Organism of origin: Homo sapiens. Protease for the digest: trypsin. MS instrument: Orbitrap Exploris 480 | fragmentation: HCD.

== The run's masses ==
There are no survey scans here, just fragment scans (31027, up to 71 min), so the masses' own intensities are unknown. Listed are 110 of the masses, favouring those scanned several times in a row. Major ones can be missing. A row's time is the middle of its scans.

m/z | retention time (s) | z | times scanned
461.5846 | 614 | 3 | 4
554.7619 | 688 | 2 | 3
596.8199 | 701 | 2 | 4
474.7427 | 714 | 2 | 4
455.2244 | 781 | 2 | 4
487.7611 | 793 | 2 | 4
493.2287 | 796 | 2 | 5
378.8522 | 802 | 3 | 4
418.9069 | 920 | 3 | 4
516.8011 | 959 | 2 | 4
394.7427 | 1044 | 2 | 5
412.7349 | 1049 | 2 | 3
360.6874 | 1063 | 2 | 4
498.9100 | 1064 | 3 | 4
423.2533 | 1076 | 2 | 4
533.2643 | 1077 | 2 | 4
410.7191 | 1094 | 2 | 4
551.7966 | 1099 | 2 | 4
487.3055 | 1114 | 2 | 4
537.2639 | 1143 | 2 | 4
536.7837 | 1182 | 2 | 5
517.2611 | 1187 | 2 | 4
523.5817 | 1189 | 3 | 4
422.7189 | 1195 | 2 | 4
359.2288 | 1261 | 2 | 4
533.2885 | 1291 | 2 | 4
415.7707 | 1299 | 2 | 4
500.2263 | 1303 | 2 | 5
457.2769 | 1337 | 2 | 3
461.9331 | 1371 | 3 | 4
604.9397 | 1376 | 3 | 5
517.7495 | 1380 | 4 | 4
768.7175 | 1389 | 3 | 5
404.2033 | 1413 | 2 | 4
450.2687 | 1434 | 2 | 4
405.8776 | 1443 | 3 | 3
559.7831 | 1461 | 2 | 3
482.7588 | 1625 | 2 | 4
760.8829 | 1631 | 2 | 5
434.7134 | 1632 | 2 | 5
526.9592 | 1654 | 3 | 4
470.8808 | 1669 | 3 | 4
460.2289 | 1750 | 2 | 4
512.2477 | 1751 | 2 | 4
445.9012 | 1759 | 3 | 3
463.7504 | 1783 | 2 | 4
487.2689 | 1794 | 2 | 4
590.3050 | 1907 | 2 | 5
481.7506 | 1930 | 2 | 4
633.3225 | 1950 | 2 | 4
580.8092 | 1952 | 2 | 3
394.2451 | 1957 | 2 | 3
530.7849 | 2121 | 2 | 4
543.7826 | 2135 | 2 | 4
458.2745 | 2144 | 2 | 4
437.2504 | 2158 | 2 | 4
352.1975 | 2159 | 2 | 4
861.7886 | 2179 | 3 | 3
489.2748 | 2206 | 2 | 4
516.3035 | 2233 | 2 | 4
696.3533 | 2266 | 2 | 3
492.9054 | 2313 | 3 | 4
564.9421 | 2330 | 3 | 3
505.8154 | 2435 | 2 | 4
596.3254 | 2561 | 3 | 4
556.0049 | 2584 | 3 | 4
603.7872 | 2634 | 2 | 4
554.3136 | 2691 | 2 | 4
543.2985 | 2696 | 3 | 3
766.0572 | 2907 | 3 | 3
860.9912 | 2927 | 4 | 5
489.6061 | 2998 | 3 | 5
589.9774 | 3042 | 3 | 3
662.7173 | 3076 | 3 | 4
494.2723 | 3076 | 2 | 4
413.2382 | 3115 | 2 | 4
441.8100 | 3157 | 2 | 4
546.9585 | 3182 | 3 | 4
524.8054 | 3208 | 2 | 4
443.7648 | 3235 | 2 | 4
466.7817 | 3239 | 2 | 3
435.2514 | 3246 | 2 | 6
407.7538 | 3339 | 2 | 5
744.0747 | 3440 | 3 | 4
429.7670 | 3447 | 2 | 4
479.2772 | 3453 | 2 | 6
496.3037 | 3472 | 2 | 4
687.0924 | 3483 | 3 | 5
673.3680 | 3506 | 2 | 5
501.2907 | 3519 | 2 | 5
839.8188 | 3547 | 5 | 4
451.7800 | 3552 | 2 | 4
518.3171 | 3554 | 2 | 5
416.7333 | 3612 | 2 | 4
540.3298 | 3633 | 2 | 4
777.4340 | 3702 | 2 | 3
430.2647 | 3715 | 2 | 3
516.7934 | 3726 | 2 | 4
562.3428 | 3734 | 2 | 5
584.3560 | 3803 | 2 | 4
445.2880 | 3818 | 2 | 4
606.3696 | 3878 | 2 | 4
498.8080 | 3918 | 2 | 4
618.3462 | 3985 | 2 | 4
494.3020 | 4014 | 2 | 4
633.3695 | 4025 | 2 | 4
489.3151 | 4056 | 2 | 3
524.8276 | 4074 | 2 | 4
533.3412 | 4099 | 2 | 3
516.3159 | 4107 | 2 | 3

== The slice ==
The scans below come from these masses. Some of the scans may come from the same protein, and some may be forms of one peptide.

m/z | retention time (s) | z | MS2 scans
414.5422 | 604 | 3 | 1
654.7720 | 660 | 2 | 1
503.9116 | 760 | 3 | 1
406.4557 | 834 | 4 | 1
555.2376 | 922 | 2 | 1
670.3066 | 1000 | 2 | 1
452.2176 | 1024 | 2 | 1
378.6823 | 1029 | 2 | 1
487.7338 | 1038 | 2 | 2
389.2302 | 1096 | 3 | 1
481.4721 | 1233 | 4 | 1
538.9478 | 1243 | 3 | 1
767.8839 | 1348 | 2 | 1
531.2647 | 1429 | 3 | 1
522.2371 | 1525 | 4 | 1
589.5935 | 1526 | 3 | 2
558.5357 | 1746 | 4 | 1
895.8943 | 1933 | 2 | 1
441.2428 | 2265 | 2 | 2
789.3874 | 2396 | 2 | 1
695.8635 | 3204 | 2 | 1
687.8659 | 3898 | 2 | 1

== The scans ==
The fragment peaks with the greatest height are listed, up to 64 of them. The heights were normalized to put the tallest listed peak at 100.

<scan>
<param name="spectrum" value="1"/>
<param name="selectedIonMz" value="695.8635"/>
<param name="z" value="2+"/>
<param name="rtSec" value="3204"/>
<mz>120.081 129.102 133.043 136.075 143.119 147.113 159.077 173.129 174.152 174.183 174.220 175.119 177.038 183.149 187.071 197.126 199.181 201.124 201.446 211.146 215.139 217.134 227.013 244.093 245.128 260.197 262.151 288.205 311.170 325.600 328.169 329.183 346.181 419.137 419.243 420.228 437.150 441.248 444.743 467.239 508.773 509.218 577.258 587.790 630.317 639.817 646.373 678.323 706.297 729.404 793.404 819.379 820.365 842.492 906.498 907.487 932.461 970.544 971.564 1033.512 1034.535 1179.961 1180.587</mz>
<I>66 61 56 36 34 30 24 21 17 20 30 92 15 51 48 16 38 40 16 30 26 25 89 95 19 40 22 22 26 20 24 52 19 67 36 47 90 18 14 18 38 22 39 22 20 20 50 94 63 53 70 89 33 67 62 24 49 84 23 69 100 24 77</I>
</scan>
Peptide: GEGLQLM(+15.99)NLMLR (0.99)
Protein: Beta-catenin-like protein 1 (CTNNBL1, Q8WYA6)
Interpreted peaks: 244.093 b3 | 175.119 y1 | 970.544 y8-CH4SO | 793.404 y6 | 842.492 y7-CH4SO | 906.498 y7 | 729.404 y6-CH4SO | 646.373 y5 | 187.071 b2 | 419.243 y3 | 159.077 a2 | 288.205 y2

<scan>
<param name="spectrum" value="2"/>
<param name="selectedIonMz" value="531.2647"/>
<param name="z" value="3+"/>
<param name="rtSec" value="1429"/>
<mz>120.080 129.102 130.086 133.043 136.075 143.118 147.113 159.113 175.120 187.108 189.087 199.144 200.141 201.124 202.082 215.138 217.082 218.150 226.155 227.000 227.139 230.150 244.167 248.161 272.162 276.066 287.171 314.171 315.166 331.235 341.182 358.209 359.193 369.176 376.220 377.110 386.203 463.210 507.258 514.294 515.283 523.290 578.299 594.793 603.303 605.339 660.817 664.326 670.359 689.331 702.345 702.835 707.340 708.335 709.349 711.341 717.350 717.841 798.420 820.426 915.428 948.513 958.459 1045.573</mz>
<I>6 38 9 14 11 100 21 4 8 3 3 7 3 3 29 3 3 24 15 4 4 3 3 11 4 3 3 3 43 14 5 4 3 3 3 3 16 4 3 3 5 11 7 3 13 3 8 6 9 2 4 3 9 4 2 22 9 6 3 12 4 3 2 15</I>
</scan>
Peptide: (+57.02)-ITDC(+57.02)PKLEAMQTK (0.85)
Protein: Probable ATP-dependent RNA helicase DDX41 (DDX41, Q9UJV9)
Interpreted peaks: 143.118 a1 | 129.102 y1-H2O | 711.341 y12++ | 147.113 y1 | 226.155 PK internal | 1045.573 y9 | 133.043 Imm-C(cam) | 603.303 y10++ | 820.426 y7 | 248.161 y2 | 523.290 y9++ | 707.340 y6 | 130.086 y1-NH3 | 670.359 PKLEAM internal | 660.817 y11++ | 578.299 y5 | 358.209 y3-H2O | 272.162 b2 | 702.345 y12-H2O++ | 702.835 y12-NH3++ | 217.082 TD internal | 359.193 a3 | 244.167 a2 | 314.171 LEA internal | 948.513 y8 | 377.110 TDC(+57.02) internal | 369.176 b3-H2O | 507.258 y4 | 230.150 y2-H2O | 276.066 DC(+57.02) internal | 376.220 y3 | 189.087 TD-CO internal | 594.793 y10-NH3++ | 689.331 y6-H2O

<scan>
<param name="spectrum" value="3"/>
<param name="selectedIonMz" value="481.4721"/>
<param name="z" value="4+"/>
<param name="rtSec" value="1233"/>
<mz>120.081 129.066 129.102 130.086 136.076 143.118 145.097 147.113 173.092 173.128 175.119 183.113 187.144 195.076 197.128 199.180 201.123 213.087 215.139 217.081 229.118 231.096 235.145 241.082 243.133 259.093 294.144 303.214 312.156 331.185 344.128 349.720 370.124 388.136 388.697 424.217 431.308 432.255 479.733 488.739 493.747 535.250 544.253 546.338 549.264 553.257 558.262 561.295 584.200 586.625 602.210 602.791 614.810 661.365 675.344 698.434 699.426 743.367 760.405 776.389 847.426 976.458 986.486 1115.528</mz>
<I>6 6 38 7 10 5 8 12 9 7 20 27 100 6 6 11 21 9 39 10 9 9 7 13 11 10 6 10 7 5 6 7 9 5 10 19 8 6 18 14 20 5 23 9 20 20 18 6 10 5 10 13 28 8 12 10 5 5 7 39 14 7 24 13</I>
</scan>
Peptide: EEEMTVVEEADDDKKR (0.99)
Protein: Beta-catenin-like protein 1 (CTNNBL1, Q8WYA6)
Interpreted peaks: 776.389 y6 | 544.253 y9-H2O++ | 553.257 y9++ | 175.119 y1 | 424.217 y7++ | 479.733 y8-H2O++ | 488.739 y8++ | 847.426 y7 | 241.082 b2-H2O | 602.791 y10++ | 602.210 b5-H2O | 303.214 y2 | 259.093 b2 | 388.697 y6++ | 370.124 b3-H2O | 231.096 a2 | 546.338 y4 | 661.365 y5 | 431.308 y3 | 976.458 y8 | 331.185 y5++ | 388.136 b3

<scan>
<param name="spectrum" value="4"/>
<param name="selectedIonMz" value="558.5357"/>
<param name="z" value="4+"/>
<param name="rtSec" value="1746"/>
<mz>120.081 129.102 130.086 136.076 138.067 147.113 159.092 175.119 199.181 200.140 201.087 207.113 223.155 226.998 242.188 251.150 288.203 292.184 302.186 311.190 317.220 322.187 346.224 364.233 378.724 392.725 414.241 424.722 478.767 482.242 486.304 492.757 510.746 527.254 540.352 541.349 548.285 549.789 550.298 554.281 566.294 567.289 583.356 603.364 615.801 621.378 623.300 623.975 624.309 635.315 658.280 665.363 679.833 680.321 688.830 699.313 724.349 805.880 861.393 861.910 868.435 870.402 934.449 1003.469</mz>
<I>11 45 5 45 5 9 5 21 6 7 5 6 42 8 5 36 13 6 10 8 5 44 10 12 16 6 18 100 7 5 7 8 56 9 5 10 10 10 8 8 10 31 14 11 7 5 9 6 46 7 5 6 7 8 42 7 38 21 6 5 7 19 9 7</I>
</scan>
Peptide: HIIKEYAENIGDGRSPEFR (0.99)
Protein: Beta-catenin-like protein 1 (CTNNBL1, Q8WYA6)
Interpreted peaks: 424.722 y7++ | 510.746 y9++ | 624.309 y11++ | 136.076 Imm-Y | 322.187 y2 | 223.155 a2 | 688.830 y12++ | 724.349 y13++ | 251.150 b2 | 567.289 y10++ | 175.119 y1 | 805.880 y14++ | 870.402 y15++ | 364.233 b3 | 603.364 b5-H2O | 120.081 Imm-F | 302.186 b5-H2O++ | 346.224 b3-H2O | 548.285 y4 | 623.300 y16+++ | 934.449 y16++ | 680.321 y12-NH3++ | 311.190 b5++ | 492.757 b8++ | 554.281 precursor-NH3++++ | 635.315 y5 | 615.801 y11-NH3++ | 861.393 y15-H2O++ | 392.725 b6++ | 201.087 AE internal | 242.188 IK internal

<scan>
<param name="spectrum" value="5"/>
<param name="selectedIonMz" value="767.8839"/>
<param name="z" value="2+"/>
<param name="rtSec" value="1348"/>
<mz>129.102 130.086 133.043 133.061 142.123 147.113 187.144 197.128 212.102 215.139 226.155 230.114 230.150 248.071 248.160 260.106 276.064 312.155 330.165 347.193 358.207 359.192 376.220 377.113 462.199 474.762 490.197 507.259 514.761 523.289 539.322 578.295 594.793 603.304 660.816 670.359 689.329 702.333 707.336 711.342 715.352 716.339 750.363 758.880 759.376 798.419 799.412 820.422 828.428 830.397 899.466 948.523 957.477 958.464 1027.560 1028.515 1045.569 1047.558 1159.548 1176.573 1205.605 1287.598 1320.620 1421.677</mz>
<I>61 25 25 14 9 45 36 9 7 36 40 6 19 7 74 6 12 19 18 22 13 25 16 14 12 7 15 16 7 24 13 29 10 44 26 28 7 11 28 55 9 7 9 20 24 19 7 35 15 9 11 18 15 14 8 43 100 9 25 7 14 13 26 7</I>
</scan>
Relative to scan 2, the neutral mass is about 57.02 Da lighter. Recurring here: that scan's y6, y7, y8, y9, y9++, y10++, y11++ and y12++. Moved by the same mass: scan 2's b2 to 215.139.
Peptide: ITDC(+57.02)PKLEAMQTK (0.99)
Protein: Probable ATP-dependent RNA helicase DDX41 (DDX41, Q9UJV9)
Interpreted peaks: 1045.569 y9 | 248.160 y2 | 129.102 y1-H2O | 711.342 y12++ | 147.113 y1 | 603.304 y10++ | 1028.515 b9 | 226.155 PK internal | 187.144 a2 | 215.139 b2 | 820.422 y7 | 578.295 y5 | 670.359 PKLEAM internal | 707.336 y6 | 1320.620 y11 | 660.816 y11++ | 130.086 y1-NH3 | 133.043 Imm-C(cam) | 1159.548 b10 | 359.192 y3-NH3 | 759.376 precursor-NH3++ | 523.289 y9++ | 758.880 precursor-H2O++ | 230.150 y2-H2O | 312.155 b3-H2O | 330.165 b3 | 948.523 y8 | 507.259 y4 | 376.220 y3 | 828.428 b7 | 957.477 b8 | 490.197 b4 | 1205.605 y10 | 377.113 TDC(+57.02) internal | 539.322 PKLEA internal | 358.207 y3-H2O | 1287.598 b11 | 276.064 DC(+57.02) internal | 462.199 a4 | 702.333 y12-H2O++ | 594.793 y10-NH3++ | 715.352 b6 | 197.128 b2-H2O | 1027.560 y9-H2O | 1421.677 y12 | 474.762 y8++ | 212.102 QT-H2O internal | 514.761 b9++ | 248.071 DC(+57.02)-CO internal | 689.329 y6-H2O | 230.114 QT internal | 260.106 MQ internal

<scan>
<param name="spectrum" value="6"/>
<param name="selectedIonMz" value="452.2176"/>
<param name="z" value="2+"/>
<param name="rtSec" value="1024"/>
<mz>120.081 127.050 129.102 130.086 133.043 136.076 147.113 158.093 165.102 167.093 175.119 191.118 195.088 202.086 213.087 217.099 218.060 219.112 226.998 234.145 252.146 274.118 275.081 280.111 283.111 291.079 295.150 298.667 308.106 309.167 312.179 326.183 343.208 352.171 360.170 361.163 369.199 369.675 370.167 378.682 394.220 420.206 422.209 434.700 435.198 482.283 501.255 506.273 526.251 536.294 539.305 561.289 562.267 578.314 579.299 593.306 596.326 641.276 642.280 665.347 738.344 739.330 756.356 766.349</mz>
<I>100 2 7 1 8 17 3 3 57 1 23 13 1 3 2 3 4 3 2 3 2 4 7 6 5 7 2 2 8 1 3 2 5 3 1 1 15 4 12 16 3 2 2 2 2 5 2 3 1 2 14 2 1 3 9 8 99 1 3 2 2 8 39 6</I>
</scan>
Peptide: FC(+57.02)GGLGHR (0.99)
Protein: Probable ATP-dependent RNA helicase DDX41 (DDX41, Q9UJV9)
Interpreted peaks: 120.081 Imm-F | 596.326 y6 | 756.356 y7 | 175.119 y1 | 378.682 y7++ | 369.199 y3 | 539.305 y5 | 370.167 y7-NH3++ | 579.299 y6-NH3 | 739.330 y7-NH3 | 133.043 Imm-C(cam) | 308.106 b2 | 275.081 C(+57.02)GG internal | 280.111 a2 | 482.283 y4 | 218.060 C(+57.02)G internal | 352.171 y3-NH3 | 312.179 y2 | 158.093 y1-NH3 | 295.150 y2-NH3 | 298.667 y6++ | 167.093 GH-CO internal | 195.088 GH internal

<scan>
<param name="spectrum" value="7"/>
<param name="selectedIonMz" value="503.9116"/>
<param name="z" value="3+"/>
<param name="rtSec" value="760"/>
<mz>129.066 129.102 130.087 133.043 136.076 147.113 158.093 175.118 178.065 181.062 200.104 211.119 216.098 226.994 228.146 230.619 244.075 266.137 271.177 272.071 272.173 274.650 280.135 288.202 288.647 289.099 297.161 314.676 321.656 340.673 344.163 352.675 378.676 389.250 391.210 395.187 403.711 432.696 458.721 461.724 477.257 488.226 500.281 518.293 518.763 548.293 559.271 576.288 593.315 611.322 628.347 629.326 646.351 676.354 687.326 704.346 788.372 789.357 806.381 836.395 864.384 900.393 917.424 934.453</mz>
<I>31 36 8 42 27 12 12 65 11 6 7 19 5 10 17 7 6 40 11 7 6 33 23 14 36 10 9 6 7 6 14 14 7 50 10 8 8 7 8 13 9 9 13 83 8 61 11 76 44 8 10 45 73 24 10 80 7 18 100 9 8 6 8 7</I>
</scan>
Peptide: ARYNAQC(+57.02)QETIR (0.99)
Protein: Midkine (MDK, P21741)
Interpreted peaks: 806.381 y6 | 518.293 y4 | 704.346 b6 | 576.288 b5 | 646.351 y5 | 175.118 y1 | 548.293 a5 | 389.250 y3 | 629.326 y5-NH3 | 133.043 Imm-C(cam) | 288.647 b5++ | 136.076 Imm-Y | 676.354 a6 | 280.135 b5-NH3++ | 211.119 b2-NH3 | 789.357 y6-NH3 | 228.146 b2 | 344.163 b6-NH3++ | 288.202 y2 | 352.675 b6++ | 500.281 y4-H2O | 158.093 y1-NH3 | 271.177 y2-NH3 | 628.347 y5-H2O | 687.326 b6-NH3 | 391.210 b3 | 488.226 b4-NH3 | 458.721 y7-H2O++ | 864.384 b7 | 200.104 AQ internal | 432.696 b7++ | 788.372 y6-H2O | 314.676 y5-H2O++

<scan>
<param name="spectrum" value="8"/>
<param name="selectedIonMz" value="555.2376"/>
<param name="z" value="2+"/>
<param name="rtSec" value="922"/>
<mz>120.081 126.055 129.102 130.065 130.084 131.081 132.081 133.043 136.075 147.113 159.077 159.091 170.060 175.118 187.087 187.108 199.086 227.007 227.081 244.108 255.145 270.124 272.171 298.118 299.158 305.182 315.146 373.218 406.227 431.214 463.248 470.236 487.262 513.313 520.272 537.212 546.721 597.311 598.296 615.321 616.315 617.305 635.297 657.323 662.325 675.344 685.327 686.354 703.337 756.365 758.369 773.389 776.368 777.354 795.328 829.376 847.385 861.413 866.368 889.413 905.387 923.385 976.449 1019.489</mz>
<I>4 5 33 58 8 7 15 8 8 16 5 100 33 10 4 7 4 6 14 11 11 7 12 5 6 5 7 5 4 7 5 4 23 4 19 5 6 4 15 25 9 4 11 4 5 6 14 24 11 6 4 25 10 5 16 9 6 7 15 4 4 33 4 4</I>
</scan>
Peptide: WGAC(+57.02)DGGTGTK (0.99)
Protein: Midkine (MDK, P21741)
Interpreted peaks: 159.091 Imm-W | 923.385 y10 | 129.102 y1-H2O | 520.272 y6 | 147.113 y1 | 795.328 y8 | 866.368 y9 | 635.297 y7 | 244.108 b2 | 133.043 Imm-C(cam) | 130.084 y1-NH3 | 315.146 b3 | 546.721 precursor-NH3++ | 305.182 y3 | 463.248 y5 | 905.387 y10-H2O | 406.227 y4

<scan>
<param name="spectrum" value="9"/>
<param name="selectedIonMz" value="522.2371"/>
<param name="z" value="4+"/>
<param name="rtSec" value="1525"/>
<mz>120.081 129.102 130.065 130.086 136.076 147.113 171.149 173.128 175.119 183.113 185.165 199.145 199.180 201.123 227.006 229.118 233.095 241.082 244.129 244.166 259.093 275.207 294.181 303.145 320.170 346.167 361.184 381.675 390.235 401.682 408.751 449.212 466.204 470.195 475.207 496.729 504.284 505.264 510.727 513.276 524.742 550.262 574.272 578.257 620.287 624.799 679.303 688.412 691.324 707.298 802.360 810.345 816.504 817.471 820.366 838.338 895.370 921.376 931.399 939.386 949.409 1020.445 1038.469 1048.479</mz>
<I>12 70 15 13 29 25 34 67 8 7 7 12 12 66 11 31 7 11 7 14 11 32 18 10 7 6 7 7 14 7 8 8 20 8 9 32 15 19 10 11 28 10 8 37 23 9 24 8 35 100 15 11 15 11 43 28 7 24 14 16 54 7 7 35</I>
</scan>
Peptide: YREEEMTVVEEADDDKK (0.99)
Protein: Beta-catenin-like protein 1 (CTNNBL1, Q8WYA6)
Interpreted peaks: 707.298 b5 | 129.102 y1-H2O | 173.128 TV-CO internal | 201.123 TV internal | 949.409 y8 | 820.366 y7 | 578.257 b4 | 1048.479 y9 | 691.324 y6 | 171.149 VV-CO internal | 275.207 y2 | 229.118 VE internal | 136.076 Imm-Y | 524.742 y9++ | 838.338 b6 | 147.113 y1 | 679.303 a5 | 921.376 b7-H2O | 620.287 y5 | 466.204 y8-H2O++ | 505.264 y4 | 939.386 b7 | 802.360 y7-H2O | 390.235 y3 | 931.399 y8-H2O | 130.086 y1-NH3 | 199.145 VV internal | 810.345 a6 | 259.093 EE internal | 241.082 EE-H2O internal | 550.262 a4 | 510.727 b8-H2O++ | 303.145 b2-NH3 | 475.207 y8++ | 624.799 y11++ | 470.195 b7++ | 574.272 y10++ | 449.212 b3 | 1020.445 b8-H2O | 320.170 b2 | 401.682 y7-H2O++ | 244.129 y4-H2O++ | 183.113 TV-H2O internal | 233.095 MT internal | 346.167 y6++

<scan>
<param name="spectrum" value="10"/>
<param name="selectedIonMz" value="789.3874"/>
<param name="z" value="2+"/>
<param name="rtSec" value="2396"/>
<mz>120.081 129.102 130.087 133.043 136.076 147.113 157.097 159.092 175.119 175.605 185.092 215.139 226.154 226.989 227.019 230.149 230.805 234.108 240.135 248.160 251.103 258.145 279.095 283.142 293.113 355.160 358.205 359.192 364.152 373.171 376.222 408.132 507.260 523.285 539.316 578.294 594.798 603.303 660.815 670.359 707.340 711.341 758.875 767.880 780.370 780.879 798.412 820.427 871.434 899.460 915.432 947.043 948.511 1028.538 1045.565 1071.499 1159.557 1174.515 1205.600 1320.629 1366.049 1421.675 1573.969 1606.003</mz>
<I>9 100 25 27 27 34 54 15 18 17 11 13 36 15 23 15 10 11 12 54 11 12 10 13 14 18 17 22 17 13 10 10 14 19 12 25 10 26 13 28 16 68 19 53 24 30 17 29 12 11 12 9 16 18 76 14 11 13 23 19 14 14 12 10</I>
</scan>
Compared with scan 2, this peptide measures about 14.01 Da lighter. Shared peaks include that scan's y6, y7, y8, y9, y9++, y10++, y11++ and y12++. Moved by the same mass: that scan's b2 to 258.145.
Peptide: (+43.01)-ITDC(+57.02)PKLEAMQTK (0.85)
Protein: Probable ATP-dependent RNA helicase DDX41 (DDX41, Q9UJV9)
Interpreted peaks: 129.102 a1 | 1045.565 y9 | 711.341 y12++ | 248.160 y2 | 157.097 b1 | 226.154 PK internal | 147.113 y1 | 780.879 precursor-NH3++ | 820.427 y7 | 670.359 PKLEAM internal | 133.043 Imm-C(cam) | 603.303 y10++ | 578.294 y5 | 130.087 y1-NH3 | 1205.600 y10 | 359.192 y3-NH3 | 1320.629 y11 | 523.285 y9++ | 1028.538 y9-NH3 | 355.160 b3-H2O | 358.205 y3-H2O | 707.340 y6 | 948.511 y8 | 230.149 a2 | 1421.675 y12 | 507.260 y4 | 373.171 b3 | 660.815 y11++ | 871.434 b7 | 258.145 b2 | 240.135 b2-H2O | 539.316 PKLEA internal | 376.222 y3 | 594.798 y10-NH3++

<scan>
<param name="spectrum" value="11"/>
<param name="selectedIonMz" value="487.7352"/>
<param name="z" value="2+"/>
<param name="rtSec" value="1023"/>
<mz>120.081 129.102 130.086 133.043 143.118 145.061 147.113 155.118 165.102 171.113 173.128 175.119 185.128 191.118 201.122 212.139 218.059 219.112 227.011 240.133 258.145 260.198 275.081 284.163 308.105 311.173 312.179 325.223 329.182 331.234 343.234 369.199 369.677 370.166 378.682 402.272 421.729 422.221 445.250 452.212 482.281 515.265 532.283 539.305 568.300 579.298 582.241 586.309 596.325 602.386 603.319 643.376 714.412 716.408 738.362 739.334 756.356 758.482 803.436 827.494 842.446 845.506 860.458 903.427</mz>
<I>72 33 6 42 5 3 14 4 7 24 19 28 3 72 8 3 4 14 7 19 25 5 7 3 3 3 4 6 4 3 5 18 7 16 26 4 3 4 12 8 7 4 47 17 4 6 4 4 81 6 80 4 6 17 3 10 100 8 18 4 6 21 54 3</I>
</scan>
Compared with scan 6, this peptide measures about 71.04 Da heavier. Recurring here: that scan's y1, y2, y3, y4, y5, y6, y7 and y7++.
Peptide: AFC(+57.02)GGLGHR (0.99)
Protein: Probable ATP-dependent RNA helicase DDX41 (DDX41, Q9UJV9)
Interpreted peaks: 756.356 y7 | 596.325 y6 | 191.118 a2 | 120.081 Imm-F | 133.043 Imm-C(cam) | 175.119 y1 | 378.682 y7++ | 171.113 GL internal | 369.199 y3 | 539.305 y5 | 370.166 y7-NH3++ | 219.112 b2 | 739.334 y7-NH3 | 452.212 y8++ | 482.281 y4 | 275.081 C(+57.02)GG internal | 579.298 y6-NH3 | 143.118 GL-CO internal | 312.179 y2 | 218.059 C(+57.02)G internal | 903.427 y8 | 308.105 FC(+57.02) internal

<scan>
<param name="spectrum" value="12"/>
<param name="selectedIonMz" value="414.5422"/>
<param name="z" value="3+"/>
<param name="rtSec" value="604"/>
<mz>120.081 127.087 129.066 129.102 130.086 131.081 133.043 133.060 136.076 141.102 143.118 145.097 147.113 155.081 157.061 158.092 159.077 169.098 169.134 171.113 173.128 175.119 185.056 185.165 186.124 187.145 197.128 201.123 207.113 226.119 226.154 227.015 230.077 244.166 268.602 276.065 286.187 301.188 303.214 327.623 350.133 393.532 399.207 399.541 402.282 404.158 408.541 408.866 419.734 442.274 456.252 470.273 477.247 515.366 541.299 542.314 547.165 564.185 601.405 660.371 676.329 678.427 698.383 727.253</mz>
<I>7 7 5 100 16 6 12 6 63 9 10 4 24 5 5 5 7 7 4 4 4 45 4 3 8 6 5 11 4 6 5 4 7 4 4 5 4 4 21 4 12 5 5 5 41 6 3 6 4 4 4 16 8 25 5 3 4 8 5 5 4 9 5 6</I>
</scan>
Peptide: C(+57.02)KDC(+57.02)YLVKR (0.99)
Protein: Large ribosomal subunit protein bL36m (MRPL36, Q9P0J6)
Interpreted peaks: 136.076 Imm-Y | 175.119 y1 | 402.282 y3 | 515.366 y4 | 303.214 y2 | 133.043 a1 | 678.427 y5 | 477.247 y7++ | 564.185 b4 | 408.866 precursor-NH3+++ | 727.253 b5 | 404.158 b3 | 541.299 y8++ | 276.065 DC(+57.02) internal | 158.092 y1-NH3 | 286.187 y2-NH3 | 547.165 b4-NH3 | 419.734 y6++ | 408.541 precursor-H2O+++

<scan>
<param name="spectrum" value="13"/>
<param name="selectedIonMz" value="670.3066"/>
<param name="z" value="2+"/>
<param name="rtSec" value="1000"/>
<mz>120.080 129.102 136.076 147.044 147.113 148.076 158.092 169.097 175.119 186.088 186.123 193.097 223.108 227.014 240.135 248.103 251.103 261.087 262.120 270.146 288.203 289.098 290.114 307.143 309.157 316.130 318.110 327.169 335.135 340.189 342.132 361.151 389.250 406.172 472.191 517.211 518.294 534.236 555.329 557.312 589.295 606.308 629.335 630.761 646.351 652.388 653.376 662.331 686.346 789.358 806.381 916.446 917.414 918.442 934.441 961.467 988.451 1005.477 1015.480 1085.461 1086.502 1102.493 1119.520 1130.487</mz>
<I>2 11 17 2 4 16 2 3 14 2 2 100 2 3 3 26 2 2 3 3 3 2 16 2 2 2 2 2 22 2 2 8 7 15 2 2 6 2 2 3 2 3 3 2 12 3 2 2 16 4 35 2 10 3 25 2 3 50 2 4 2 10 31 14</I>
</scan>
Compared with scan 7, the neutral mass is about 170.11 Da lighter. Shared peaks include scan 7's y1, y2, y3, y4, y5 and y6. Moved by the same mass: that scan's b5 to 406.172 (b3 here).
Peptide: (+57.02)-YNAQC(+57.02)QETIR (0.75)
Protein: Midkine (MDK, P21741), if the peptide is right
Interpreted peaks: 193.097 a1 | 1005.477 y8 | 806.381 y6 | 1119.520 y9 | 934.441 y7 | 335.135 b2 | 136.076 Imm-Y | 406.172 b3 | 175.119 y1 | 646.351 y5 | 917.414 y7-NH3 | 1102.493 y9-NH3 | 389.250 y3 | 518.294 y4 | 789.358 y6-NH3 | 288.203 y2 | 988.451 y8-NH3 | 158.092 y1-NH3 | 289.098 QC(+57.02) internal | 186.088 NA internal | 307.143 a2 | 318.110 b2-NH3

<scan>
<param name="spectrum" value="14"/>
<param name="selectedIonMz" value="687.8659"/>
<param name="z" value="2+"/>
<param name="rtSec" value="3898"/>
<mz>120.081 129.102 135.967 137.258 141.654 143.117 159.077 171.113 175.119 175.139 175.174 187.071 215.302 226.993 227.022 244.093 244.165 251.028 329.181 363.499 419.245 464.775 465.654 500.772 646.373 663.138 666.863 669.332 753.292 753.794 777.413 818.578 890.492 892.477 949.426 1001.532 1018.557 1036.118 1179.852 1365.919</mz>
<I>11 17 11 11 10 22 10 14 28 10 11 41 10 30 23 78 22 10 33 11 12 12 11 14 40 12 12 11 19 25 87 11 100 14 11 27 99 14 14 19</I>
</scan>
Compared with scan 1, this peptide measures about 16.00 Da lighter. The peaks in common include that scan's b2, b3, y1, y3 and y5. Moved by the same mass: scan 1's y6 to 777.413, y7 to 890.492.
Peptide: GEGLQLMNLMLR (0.99)
Protein: Beta-catenin-like protein 1 (CTNNBL1, Q8WYA6)
Interpreted peaks: 890.492 y7 | 1018.557 y8 | 777.413 y6 | 244.093 b3 | 187.071 b2 | 646.373 y5 | 175.119 y1 | 1001.532 y8-NH3 | 143.117 GL-CO internal | 171.113 GL internal | 419.245 y3 | 159.077 a2

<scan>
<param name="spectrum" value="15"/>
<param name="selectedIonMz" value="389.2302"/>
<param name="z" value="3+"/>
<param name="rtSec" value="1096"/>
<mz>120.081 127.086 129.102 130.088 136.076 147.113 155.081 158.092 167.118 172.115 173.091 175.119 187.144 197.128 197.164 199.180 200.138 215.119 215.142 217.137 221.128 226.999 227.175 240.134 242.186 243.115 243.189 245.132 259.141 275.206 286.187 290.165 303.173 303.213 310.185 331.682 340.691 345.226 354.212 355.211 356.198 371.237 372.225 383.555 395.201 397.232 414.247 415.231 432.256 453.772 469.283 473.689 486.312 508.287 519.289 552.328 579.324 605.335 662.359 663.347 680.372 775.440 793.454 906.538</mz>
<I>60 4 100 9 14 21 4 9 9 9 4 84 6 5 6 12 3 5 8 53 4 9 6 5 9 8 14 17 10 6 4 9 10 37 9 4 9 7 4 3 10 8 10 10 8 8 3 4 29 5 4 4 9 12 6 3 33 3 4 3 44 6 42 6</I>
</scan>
Peptide: KMILTFEKR (0.99)
Protein: Beta-catenin-like protein 1 (CTNNBL1, Q8WYA6)
Interpreted peaks: 175.119 y1 | 120.081 Imm-F | 217.137 MI-CO internal | 680.372 y5 | 793.454 y6 | 303.213 y2 | 579.324 y4 | 432.256 y3 | 245.132 MI internal | 199.180 IL-CO internal | 356.198 b3-NH3 | 383.555 precursor-NH3+++ | 340.691 y5++ | 158.092 y1-NH3 | 486.312 b4 | 290.165 y4++ | 397.232 y6++ | 243.115 b2-NH3 | 227.175 IL internal | 519.289 y8++ | 775.440 y6-H2O | 906.538 y7 | 453.772 y7++ | 662.359 y5-H2O | 469.283 b4-NH3 | 331.682 y5-H2O++ | 415.231 y3-NH3 | 286.187 y2-NH3 | 663.347 y5-NH3 | 355.211 b3-H2O | 414.247 y3-H2O

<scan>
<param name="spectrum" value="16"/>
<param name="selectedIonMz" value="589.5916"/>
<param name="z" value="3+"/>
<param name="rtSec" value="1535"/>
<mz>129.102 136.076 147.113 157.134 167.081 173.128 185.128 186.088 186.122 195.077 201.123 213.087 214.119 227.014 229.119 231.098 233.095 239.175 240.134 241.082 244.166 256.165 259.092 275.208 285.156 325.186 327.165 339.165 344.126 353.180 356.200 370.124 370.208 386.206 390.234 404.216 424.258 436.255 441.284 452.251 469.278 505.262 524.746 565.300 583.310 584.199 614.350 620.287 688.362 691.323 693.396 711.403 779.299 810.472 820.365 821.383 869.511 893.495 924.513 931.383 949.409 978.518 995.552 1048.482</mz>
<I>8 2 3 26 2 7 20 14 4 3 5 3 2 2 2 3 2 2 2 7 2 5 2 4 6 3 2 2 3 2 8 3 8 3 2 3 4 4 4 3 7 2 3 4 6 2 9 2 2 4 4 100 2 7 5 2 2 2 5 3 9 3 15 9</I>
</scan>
Compared with scan 3, this peptide measures about 156.11 Da lighter. Recurring here: scan 3's b2. Shifted by that mass: that scan's y2 to 147.113 (y1 here), y3 to 275.208 (y2 here), y4 to 390.234 (y3 here), y5 to 505.262 (y4 here), y6 to 620.287 (y5 here).
Peptide: EEEMTVVEEADDDKK (0.99)
Protein: Beta-catenin-like protein 1 (CTNNBL1, Q8WYA6)
Interpreted peaks: 1048.482 y9 | 949.409 y8 | 129.102 y1-H2O | 241.082 b2-H2O | 820.365 y7 | 691.323 y6 | 275.208 y2 | 370.124 b3-H2O | 147.113 y1 | 231.098 a2 | 524.746 y9++ | 259.092 b2 | 620.287 y5 | 390.234 y3 | 505.262 y4
Probable co-eluting peptide: AIANVPPIQEK, charge 2, m/z 590.34; its peaks: 185.128 b2 | 256.165 b3 | 370.208 b4 | 404.216 y3 | 469.278 b5 | 614.350 y5 | 711.403 y6 | 810.472 y7 | 924.513 y8 | 995.552 y9

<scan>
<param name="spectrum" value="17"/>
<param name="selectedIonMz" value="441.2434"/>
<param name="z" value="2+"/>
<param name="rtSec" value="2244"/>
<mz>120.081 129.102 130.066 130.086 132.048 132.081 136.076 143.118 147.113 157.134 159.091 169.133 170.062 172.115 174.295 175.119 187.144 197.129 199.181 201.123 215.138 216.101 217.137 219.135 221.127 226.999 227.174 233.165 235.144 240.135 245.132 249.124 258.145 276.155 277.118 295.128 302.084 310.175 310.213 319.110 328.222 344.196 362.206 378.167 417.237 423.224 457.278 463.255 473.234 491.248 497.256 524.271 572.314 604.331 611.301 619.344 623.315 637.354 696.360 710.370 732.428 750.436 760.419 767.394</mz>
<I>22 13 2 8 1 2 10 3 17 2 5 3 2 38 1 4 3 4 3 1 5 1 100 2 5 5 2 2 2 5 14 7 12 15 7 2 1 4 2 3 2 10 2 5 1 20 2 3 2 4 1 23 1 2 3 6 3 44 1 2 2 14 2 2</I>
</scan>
Peptide: MILTFEK (0.99)
Protein: Beta-catenin-like protein 1 (CTNNBL1, Q8WYA6)
Interpreted peaks: 217.137 a2 | 637.354 y5 | 524.271 y4 | 120.081 Imm-F | 423.224 y3 | 147.113 y1 | 276.155 y2 | 750.436 y6 | 245.132 b2 | 129.102 y1-H2O | 258.145 y2-H2O | 344.196 LTF-H2O internal | 130.086 y1-NH3 | 249.124 TF internal | 277.118 FE internal | 619.344 y5-H2O | 221.127 TF-CO internal | 378.167 TFE internal | 215.138 LT internal | 491.248 LTFE internal | 197.129 LT-H2O internal | 310.175 y5-H2O++ | 187.144 LT-CO internal | 199.181 IL-CO internal | 227.174 IL internal | 310.213 ILT-H2O internal | 328.222 ILT internal | 362.206 LTF internal | 732.428 y6-H2O

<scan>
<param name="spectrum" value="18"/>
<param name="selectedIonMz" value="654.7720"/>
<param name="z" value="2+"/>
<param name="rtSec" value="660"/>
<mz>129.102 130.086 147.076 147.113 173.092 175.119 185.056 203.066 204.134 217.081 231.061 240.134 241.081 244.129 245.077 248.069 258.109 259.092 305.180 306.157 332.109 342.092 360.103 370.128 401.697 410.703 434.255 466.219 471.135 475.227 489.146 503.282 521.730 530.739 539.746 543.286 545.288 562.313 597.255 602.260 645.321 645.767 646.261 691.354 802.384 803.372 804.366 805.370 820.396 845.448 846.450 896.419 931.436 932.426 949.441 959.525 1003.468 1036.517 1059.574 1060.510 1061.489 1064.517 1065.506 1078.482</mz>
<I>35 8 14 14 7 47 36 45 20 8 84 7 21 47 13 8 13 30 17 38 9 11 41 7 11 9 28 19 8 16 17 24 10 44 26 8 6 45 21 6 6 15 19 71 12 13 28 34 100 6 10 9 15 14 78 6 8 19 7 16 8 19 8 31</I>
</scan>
Peptide: DDEEEEQKMR (0.99)
Protein: Beta-catenin-like protein 1 (CTNNBL1, Q8WYA6)
Interpreted peaks: 820.396 y6 | 231.061 b2 | 949.441 y7 | 691.354 y5 | 175.119 y1 | 562.313 y4 | 203.066 a2 | 530.739 y8-H2O++ | 360.103 b3 | 306.157 y2 | 1078.482 y8 | 259.092 EE internal | 434.255 y3 | 539.746 y8++ | 597.255 y9++ | 241.081 EE-H2O internal | 646.261 precursor-NH3++ | 466.219 y7-H2O++ | 489.146 b4 | 475.227 y7++ | 645.767 precursor-H2O++ | 931.436 y7-H2O | 245.077 DE internal | 258.109 EQ internal | 803.372 y6-NH3 | 802.384 y6-H2O | 401.697 y6-H2O++ | 342.092 b3-H2O | 332.109 a3 | 410.703 y6++ | 471.135 b4-H2O | 217.081 DE-CO internal | 545.288 y4-NH3
Probable co-eluting peptide: SC(+57.02)TLARDPTTGK, charge 2, m/z 653.82; its peaks: 147.113 y1 | 204.134 y2 | 248.069 b2 | 305.180 y3 | 503.282 y5 | 804.366 b7 | 845.448 y8 | 1059.574 y10

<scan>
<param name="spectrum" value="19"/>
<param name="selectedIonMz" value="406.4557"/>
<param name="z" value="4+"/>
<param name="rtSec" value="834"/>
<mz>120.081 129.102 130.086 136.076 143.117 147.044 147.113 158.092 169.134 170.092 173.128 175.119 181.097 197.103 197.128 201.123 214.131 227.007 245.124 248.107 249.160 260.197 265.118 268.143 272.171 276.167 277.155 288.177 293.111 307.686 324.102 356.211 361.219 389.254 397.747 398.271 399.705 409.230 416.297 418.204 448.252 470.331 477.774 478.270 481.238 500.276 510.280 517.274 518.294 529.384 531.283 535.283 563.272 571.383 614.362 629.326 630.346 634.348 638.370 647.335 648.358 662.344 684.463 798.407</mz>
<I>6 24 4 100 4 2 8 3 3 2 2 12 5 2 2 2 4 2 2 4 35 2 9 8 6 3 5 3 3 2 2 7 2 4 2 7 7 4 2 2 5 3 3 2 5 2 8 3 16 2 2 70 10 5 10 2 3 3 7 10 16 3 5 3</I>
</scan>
Peptide: GRWYVYC(+57.02)KTHPR (0.99)
Protein: Large ribosomal subunit protein bL36m (MRPL36, Q9P0J6)
Interpreted peaks: 136.076 Imm-Y | 175.119 y1 | 563.272 b4 | 510.280 y4 | 399.705 y6++ | 638.370 y5 | 272.171 y2 | 481.238 y7++ | 409.230 y3 | 214.131 b2 | 798.407 y6 | 662.344 b5 | 634.348 a5 | 158.092 y1-NH3 | 197.103 b2-NH3

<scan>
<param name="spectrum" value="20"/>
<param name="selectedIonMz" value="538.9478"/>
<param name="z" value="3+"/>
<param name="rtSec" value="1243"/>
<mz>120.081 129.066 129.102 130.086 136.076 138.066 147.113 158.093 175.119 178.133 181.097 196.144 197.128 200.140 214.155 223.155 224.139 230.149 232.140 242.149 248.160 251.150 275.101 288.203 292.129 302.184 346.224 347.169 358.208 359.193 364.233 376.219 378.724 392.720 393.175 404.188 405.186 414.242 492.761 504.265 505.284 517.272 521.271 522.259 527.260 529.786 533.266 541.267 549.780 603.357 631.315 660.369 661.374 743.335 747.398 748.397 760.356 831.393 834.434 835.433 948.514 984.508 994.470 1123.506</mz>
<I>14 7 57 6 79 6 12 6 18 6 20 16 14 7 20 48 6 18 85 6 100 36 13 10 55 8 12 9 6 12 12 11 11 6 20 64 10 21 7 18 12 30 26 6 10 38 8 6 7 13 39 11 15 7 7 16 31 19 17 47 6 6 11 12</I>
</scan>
Against scan 4, this peptide measures about 616.29 Da lighter. Shared peaks include that scan's b2, b3, b6++, b8++ and y1.
Peptide: HIIKEYAENIGDGR (0.99)
Protein: Beta-catenin-like protein 1 (CTNNBL1, Q8WYA6)
Interpreted peaks: 232.140 y2 | 136.076 Imm-Y | 404.188 y4 | 223.155 a2 | 631.315 y6 | 251.150 b2 | 760.356 y7 | 517.272 y5 | 831.393 y8 | 175.119 y1 | 603.357 b5-H2O | 346.224 b3-H2O | 364.233 b3 | 1123.506 y10 | 347.169 y3 | 302.184 b5-H2O++ | 533.266 precursor-NH3+++ | 549.780 b9++ | 492.761 b8++ | 743.335 y7-NH3 | 392.720 b6++ | 984.508 b8 | 541.267 b9-NH3++ | 158.093 y1-NH3

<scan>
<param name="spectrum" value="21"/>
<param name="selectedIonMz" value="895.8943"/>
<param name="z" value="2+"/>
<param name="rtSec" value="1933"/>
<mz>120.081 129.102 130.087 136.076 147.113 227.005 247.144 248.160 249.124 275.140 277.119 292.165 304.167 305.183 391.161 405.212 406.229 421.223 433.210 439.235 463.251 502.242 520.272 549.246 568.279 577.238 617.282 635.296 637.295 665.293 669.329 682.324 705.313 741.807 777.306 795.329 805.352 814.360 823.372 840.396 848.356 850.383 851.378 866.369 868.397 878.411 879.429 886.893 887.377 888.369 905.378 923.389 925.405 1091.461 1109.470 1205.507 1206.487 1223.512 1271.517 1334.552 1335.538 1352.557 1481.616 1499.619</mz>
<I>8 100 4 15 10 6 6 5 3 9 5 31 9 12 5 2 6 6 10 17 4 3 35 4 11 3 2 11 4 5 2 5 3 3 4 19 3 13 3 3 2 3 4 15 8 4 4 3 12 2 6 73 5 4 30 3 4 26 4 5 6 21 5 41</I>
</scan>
Compared with scan 8, this peptide measures about 681.31 Da heavier. Recurring here: scan 8's y3, y4, y5, y6, y7, y8, y9 and y10.
Peptide: YKFENWGAC(+57.02)DGGTGTK (0.99)
Protein: Midkine (MDK, P21741)
Interpreted peaks: 129.102 y1-H2O | 923.389 y10 | 1499.619 y14 | 520.272 y6 | 292.165 b2 | 1109.470 y11 | 1223.512 y12 | 1352.557 y13 | 795.329 y8 | 439.235 b3 | 136.076 Imm-Y | 866.369 y9 | 814.360 y15++ | 887.377 precursor-NH3++ | 305.183 y3 | 568.279 b4 | 635.296 y7 | 147.113 y1 | 275.140 b2-NH3 | 120.081 Imm-F | 868.397 b6 | 406.229 y4 | 1335.538 y13-NH3 | 905.378 y10-H2O | 421.223 b3-H2O | 665.293 b5-NH3 | 391.161 FEN internal | 1481.616 y14-H2O | 277.119 FE internal | 682.324 b5 | 1334.552 y13-H2O | 248.160 y2 | 1091.461 y11-H2O | 130.087 y1-NH3 | 1206.487 y12-NH3 | 851.378 b6-NH3 | 463.251 y5 | 1271.517 b10 | 886.893 precursor-H2O++ | 805.352 y15-H2O++ | 741.807 y14-NH3++ | 249.124 FE-CO internal | 850.383 b6-H2O | 577.238 FENW internal | 1205.507 y12-H2O | 405.212 KFE internal | 848.356 y9-H2O | 617.282 y7-H2O

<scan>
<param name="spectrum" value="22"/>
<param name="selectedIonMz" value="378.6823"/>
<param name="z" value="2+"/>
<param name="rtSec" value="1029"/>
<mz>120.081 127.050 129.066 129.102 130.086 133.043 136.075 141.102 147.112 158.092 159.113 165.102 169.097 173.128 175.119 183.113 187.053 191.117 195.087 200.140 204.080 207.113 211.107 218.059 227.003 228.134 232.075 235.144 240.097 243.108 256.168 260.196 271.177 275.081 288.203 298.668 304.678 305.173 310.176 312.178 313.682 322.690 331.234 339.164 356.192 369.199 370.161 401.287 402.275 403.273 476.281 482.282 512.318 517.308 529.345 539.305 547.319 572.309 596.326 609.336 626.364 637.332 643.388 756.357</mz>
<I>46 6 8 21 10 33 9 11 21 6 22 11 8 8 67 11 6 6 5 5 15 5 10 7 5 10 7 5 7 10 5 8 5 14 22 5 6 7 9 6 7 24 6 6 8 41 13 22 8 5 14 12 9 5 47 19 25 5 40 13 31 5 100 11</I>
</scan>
Against scan 6, this peptide measures about 147.07 Da lighter. Recurring here: that scan's y1, y2, y3, y4, y5, y6 and y6++.
Peptide: C(+57.02)GGLGHR (0.99)
Protein: Probable ATP-dependent RNA helicase DDX41 (DDX41, Q9UJV9)
Interpreted peaks: 175.119 y1 | 369.199 y3 | 596.326 y6 | 133.043 a1 | 539.305 y5 | 275.081 b3 | 482.282 y4 | 756.357 precursor | 228.134 GGL internal | 218.059 b2 | 312.178 y2 | 158.092 y1-NH3 | 298.668 y6++

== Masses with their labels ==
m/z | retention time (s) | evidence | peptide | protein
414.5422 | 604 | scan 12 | C(+57.02)KDC(+57.02)YLVKR | MRPL36
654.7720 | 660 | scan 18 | DDEEEEQKMR | CTNNBL1
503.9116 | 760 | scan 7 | ARYNAQC(+57.02)QETIR | MDK
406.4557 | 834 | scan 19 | GRWYVYC(+57.02)KTHPR | MRPL36
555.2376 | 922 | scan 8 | WGAC(+57.02)DGGTGTK | MDK
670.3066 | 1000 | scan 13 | (+57.02)-YNAQC(+57.02)QETIR (uncertain) | MDK, if the peptide is right
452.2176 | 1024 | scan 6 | FC(+57.02)GGLGHR | DDX41
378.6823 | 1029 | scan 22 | C(+57.02)GGLGHR | DDX41
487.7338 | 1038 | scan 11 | AFC(+57.02)GGLGHR | DDX41
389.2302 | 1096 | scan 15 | KMILTFEKR | CTNNBL1
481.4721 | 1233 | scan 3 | EEEMTVVEEADDDKKR | CTNNBL1
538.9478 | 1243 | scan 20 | HIIKEYAENIGDGR | CTNNBL1
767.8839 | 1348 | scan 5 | ITDC(+57.02)PKLEAMQTK | DDX41
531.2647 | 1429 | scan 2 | (+57.02)-ITDC(+57.02)PKLEAMQTK | DDX41
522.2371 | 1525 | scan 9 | YREEEMTVVEEADDDKK | CTNNBL1
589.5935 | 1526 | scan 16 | EEEMTVVEEADDDKK | CTNNBL1
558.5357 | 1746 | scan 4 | HIIKEYAENIGDGRSPEFR | CTNNBL1
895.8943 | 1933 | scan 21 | YKFENWGAC(+57.02)DGGTGTK | MDK
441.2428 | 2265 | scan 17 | MILTFEK | CTNNBL1
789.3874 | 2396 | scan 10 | (+43.01)-ITDC(+57.02)PKLEAMQTK | DDX41
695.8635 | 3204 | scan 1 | GEGLQLM(+15.99)NLMLR | CTNNBL1
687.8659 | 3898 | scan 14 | GEGLQLMNLMLR | CTNNBL1

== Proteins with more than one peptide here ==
- Scans 1, 3, 4, 9, 14, 15, 16, 17, 18 and 20: 9 peptides of Beta-catenin-like protein 1 (CTNNBL1, Q8WYA6). These scans cover residues 20-29, 41-58, 84-92, 333-344 and 531-549 of its 563 residues.
- Scans 2, 5, 6, 10, 11 and 22: 4 peptides of Probable ATP-dependent RNA helicase DDX41 (DDX41, Q9UJV9). These scans cover residues 583-604 of its 622 residues.
- Scans 7, 8 and 21: 3 peptides of Midkine (MDK, P21741). These scans cover residues 86-101 and 110-121 of its 143 residues. Scan 13 may belong here too.
- Scans 12 and 19: 2 peptides of Large ribosomal subunit protein bL36m (MRPL36, Q9P0J6). These scans cover residues 76-84 and 86-97 of its 103 residues.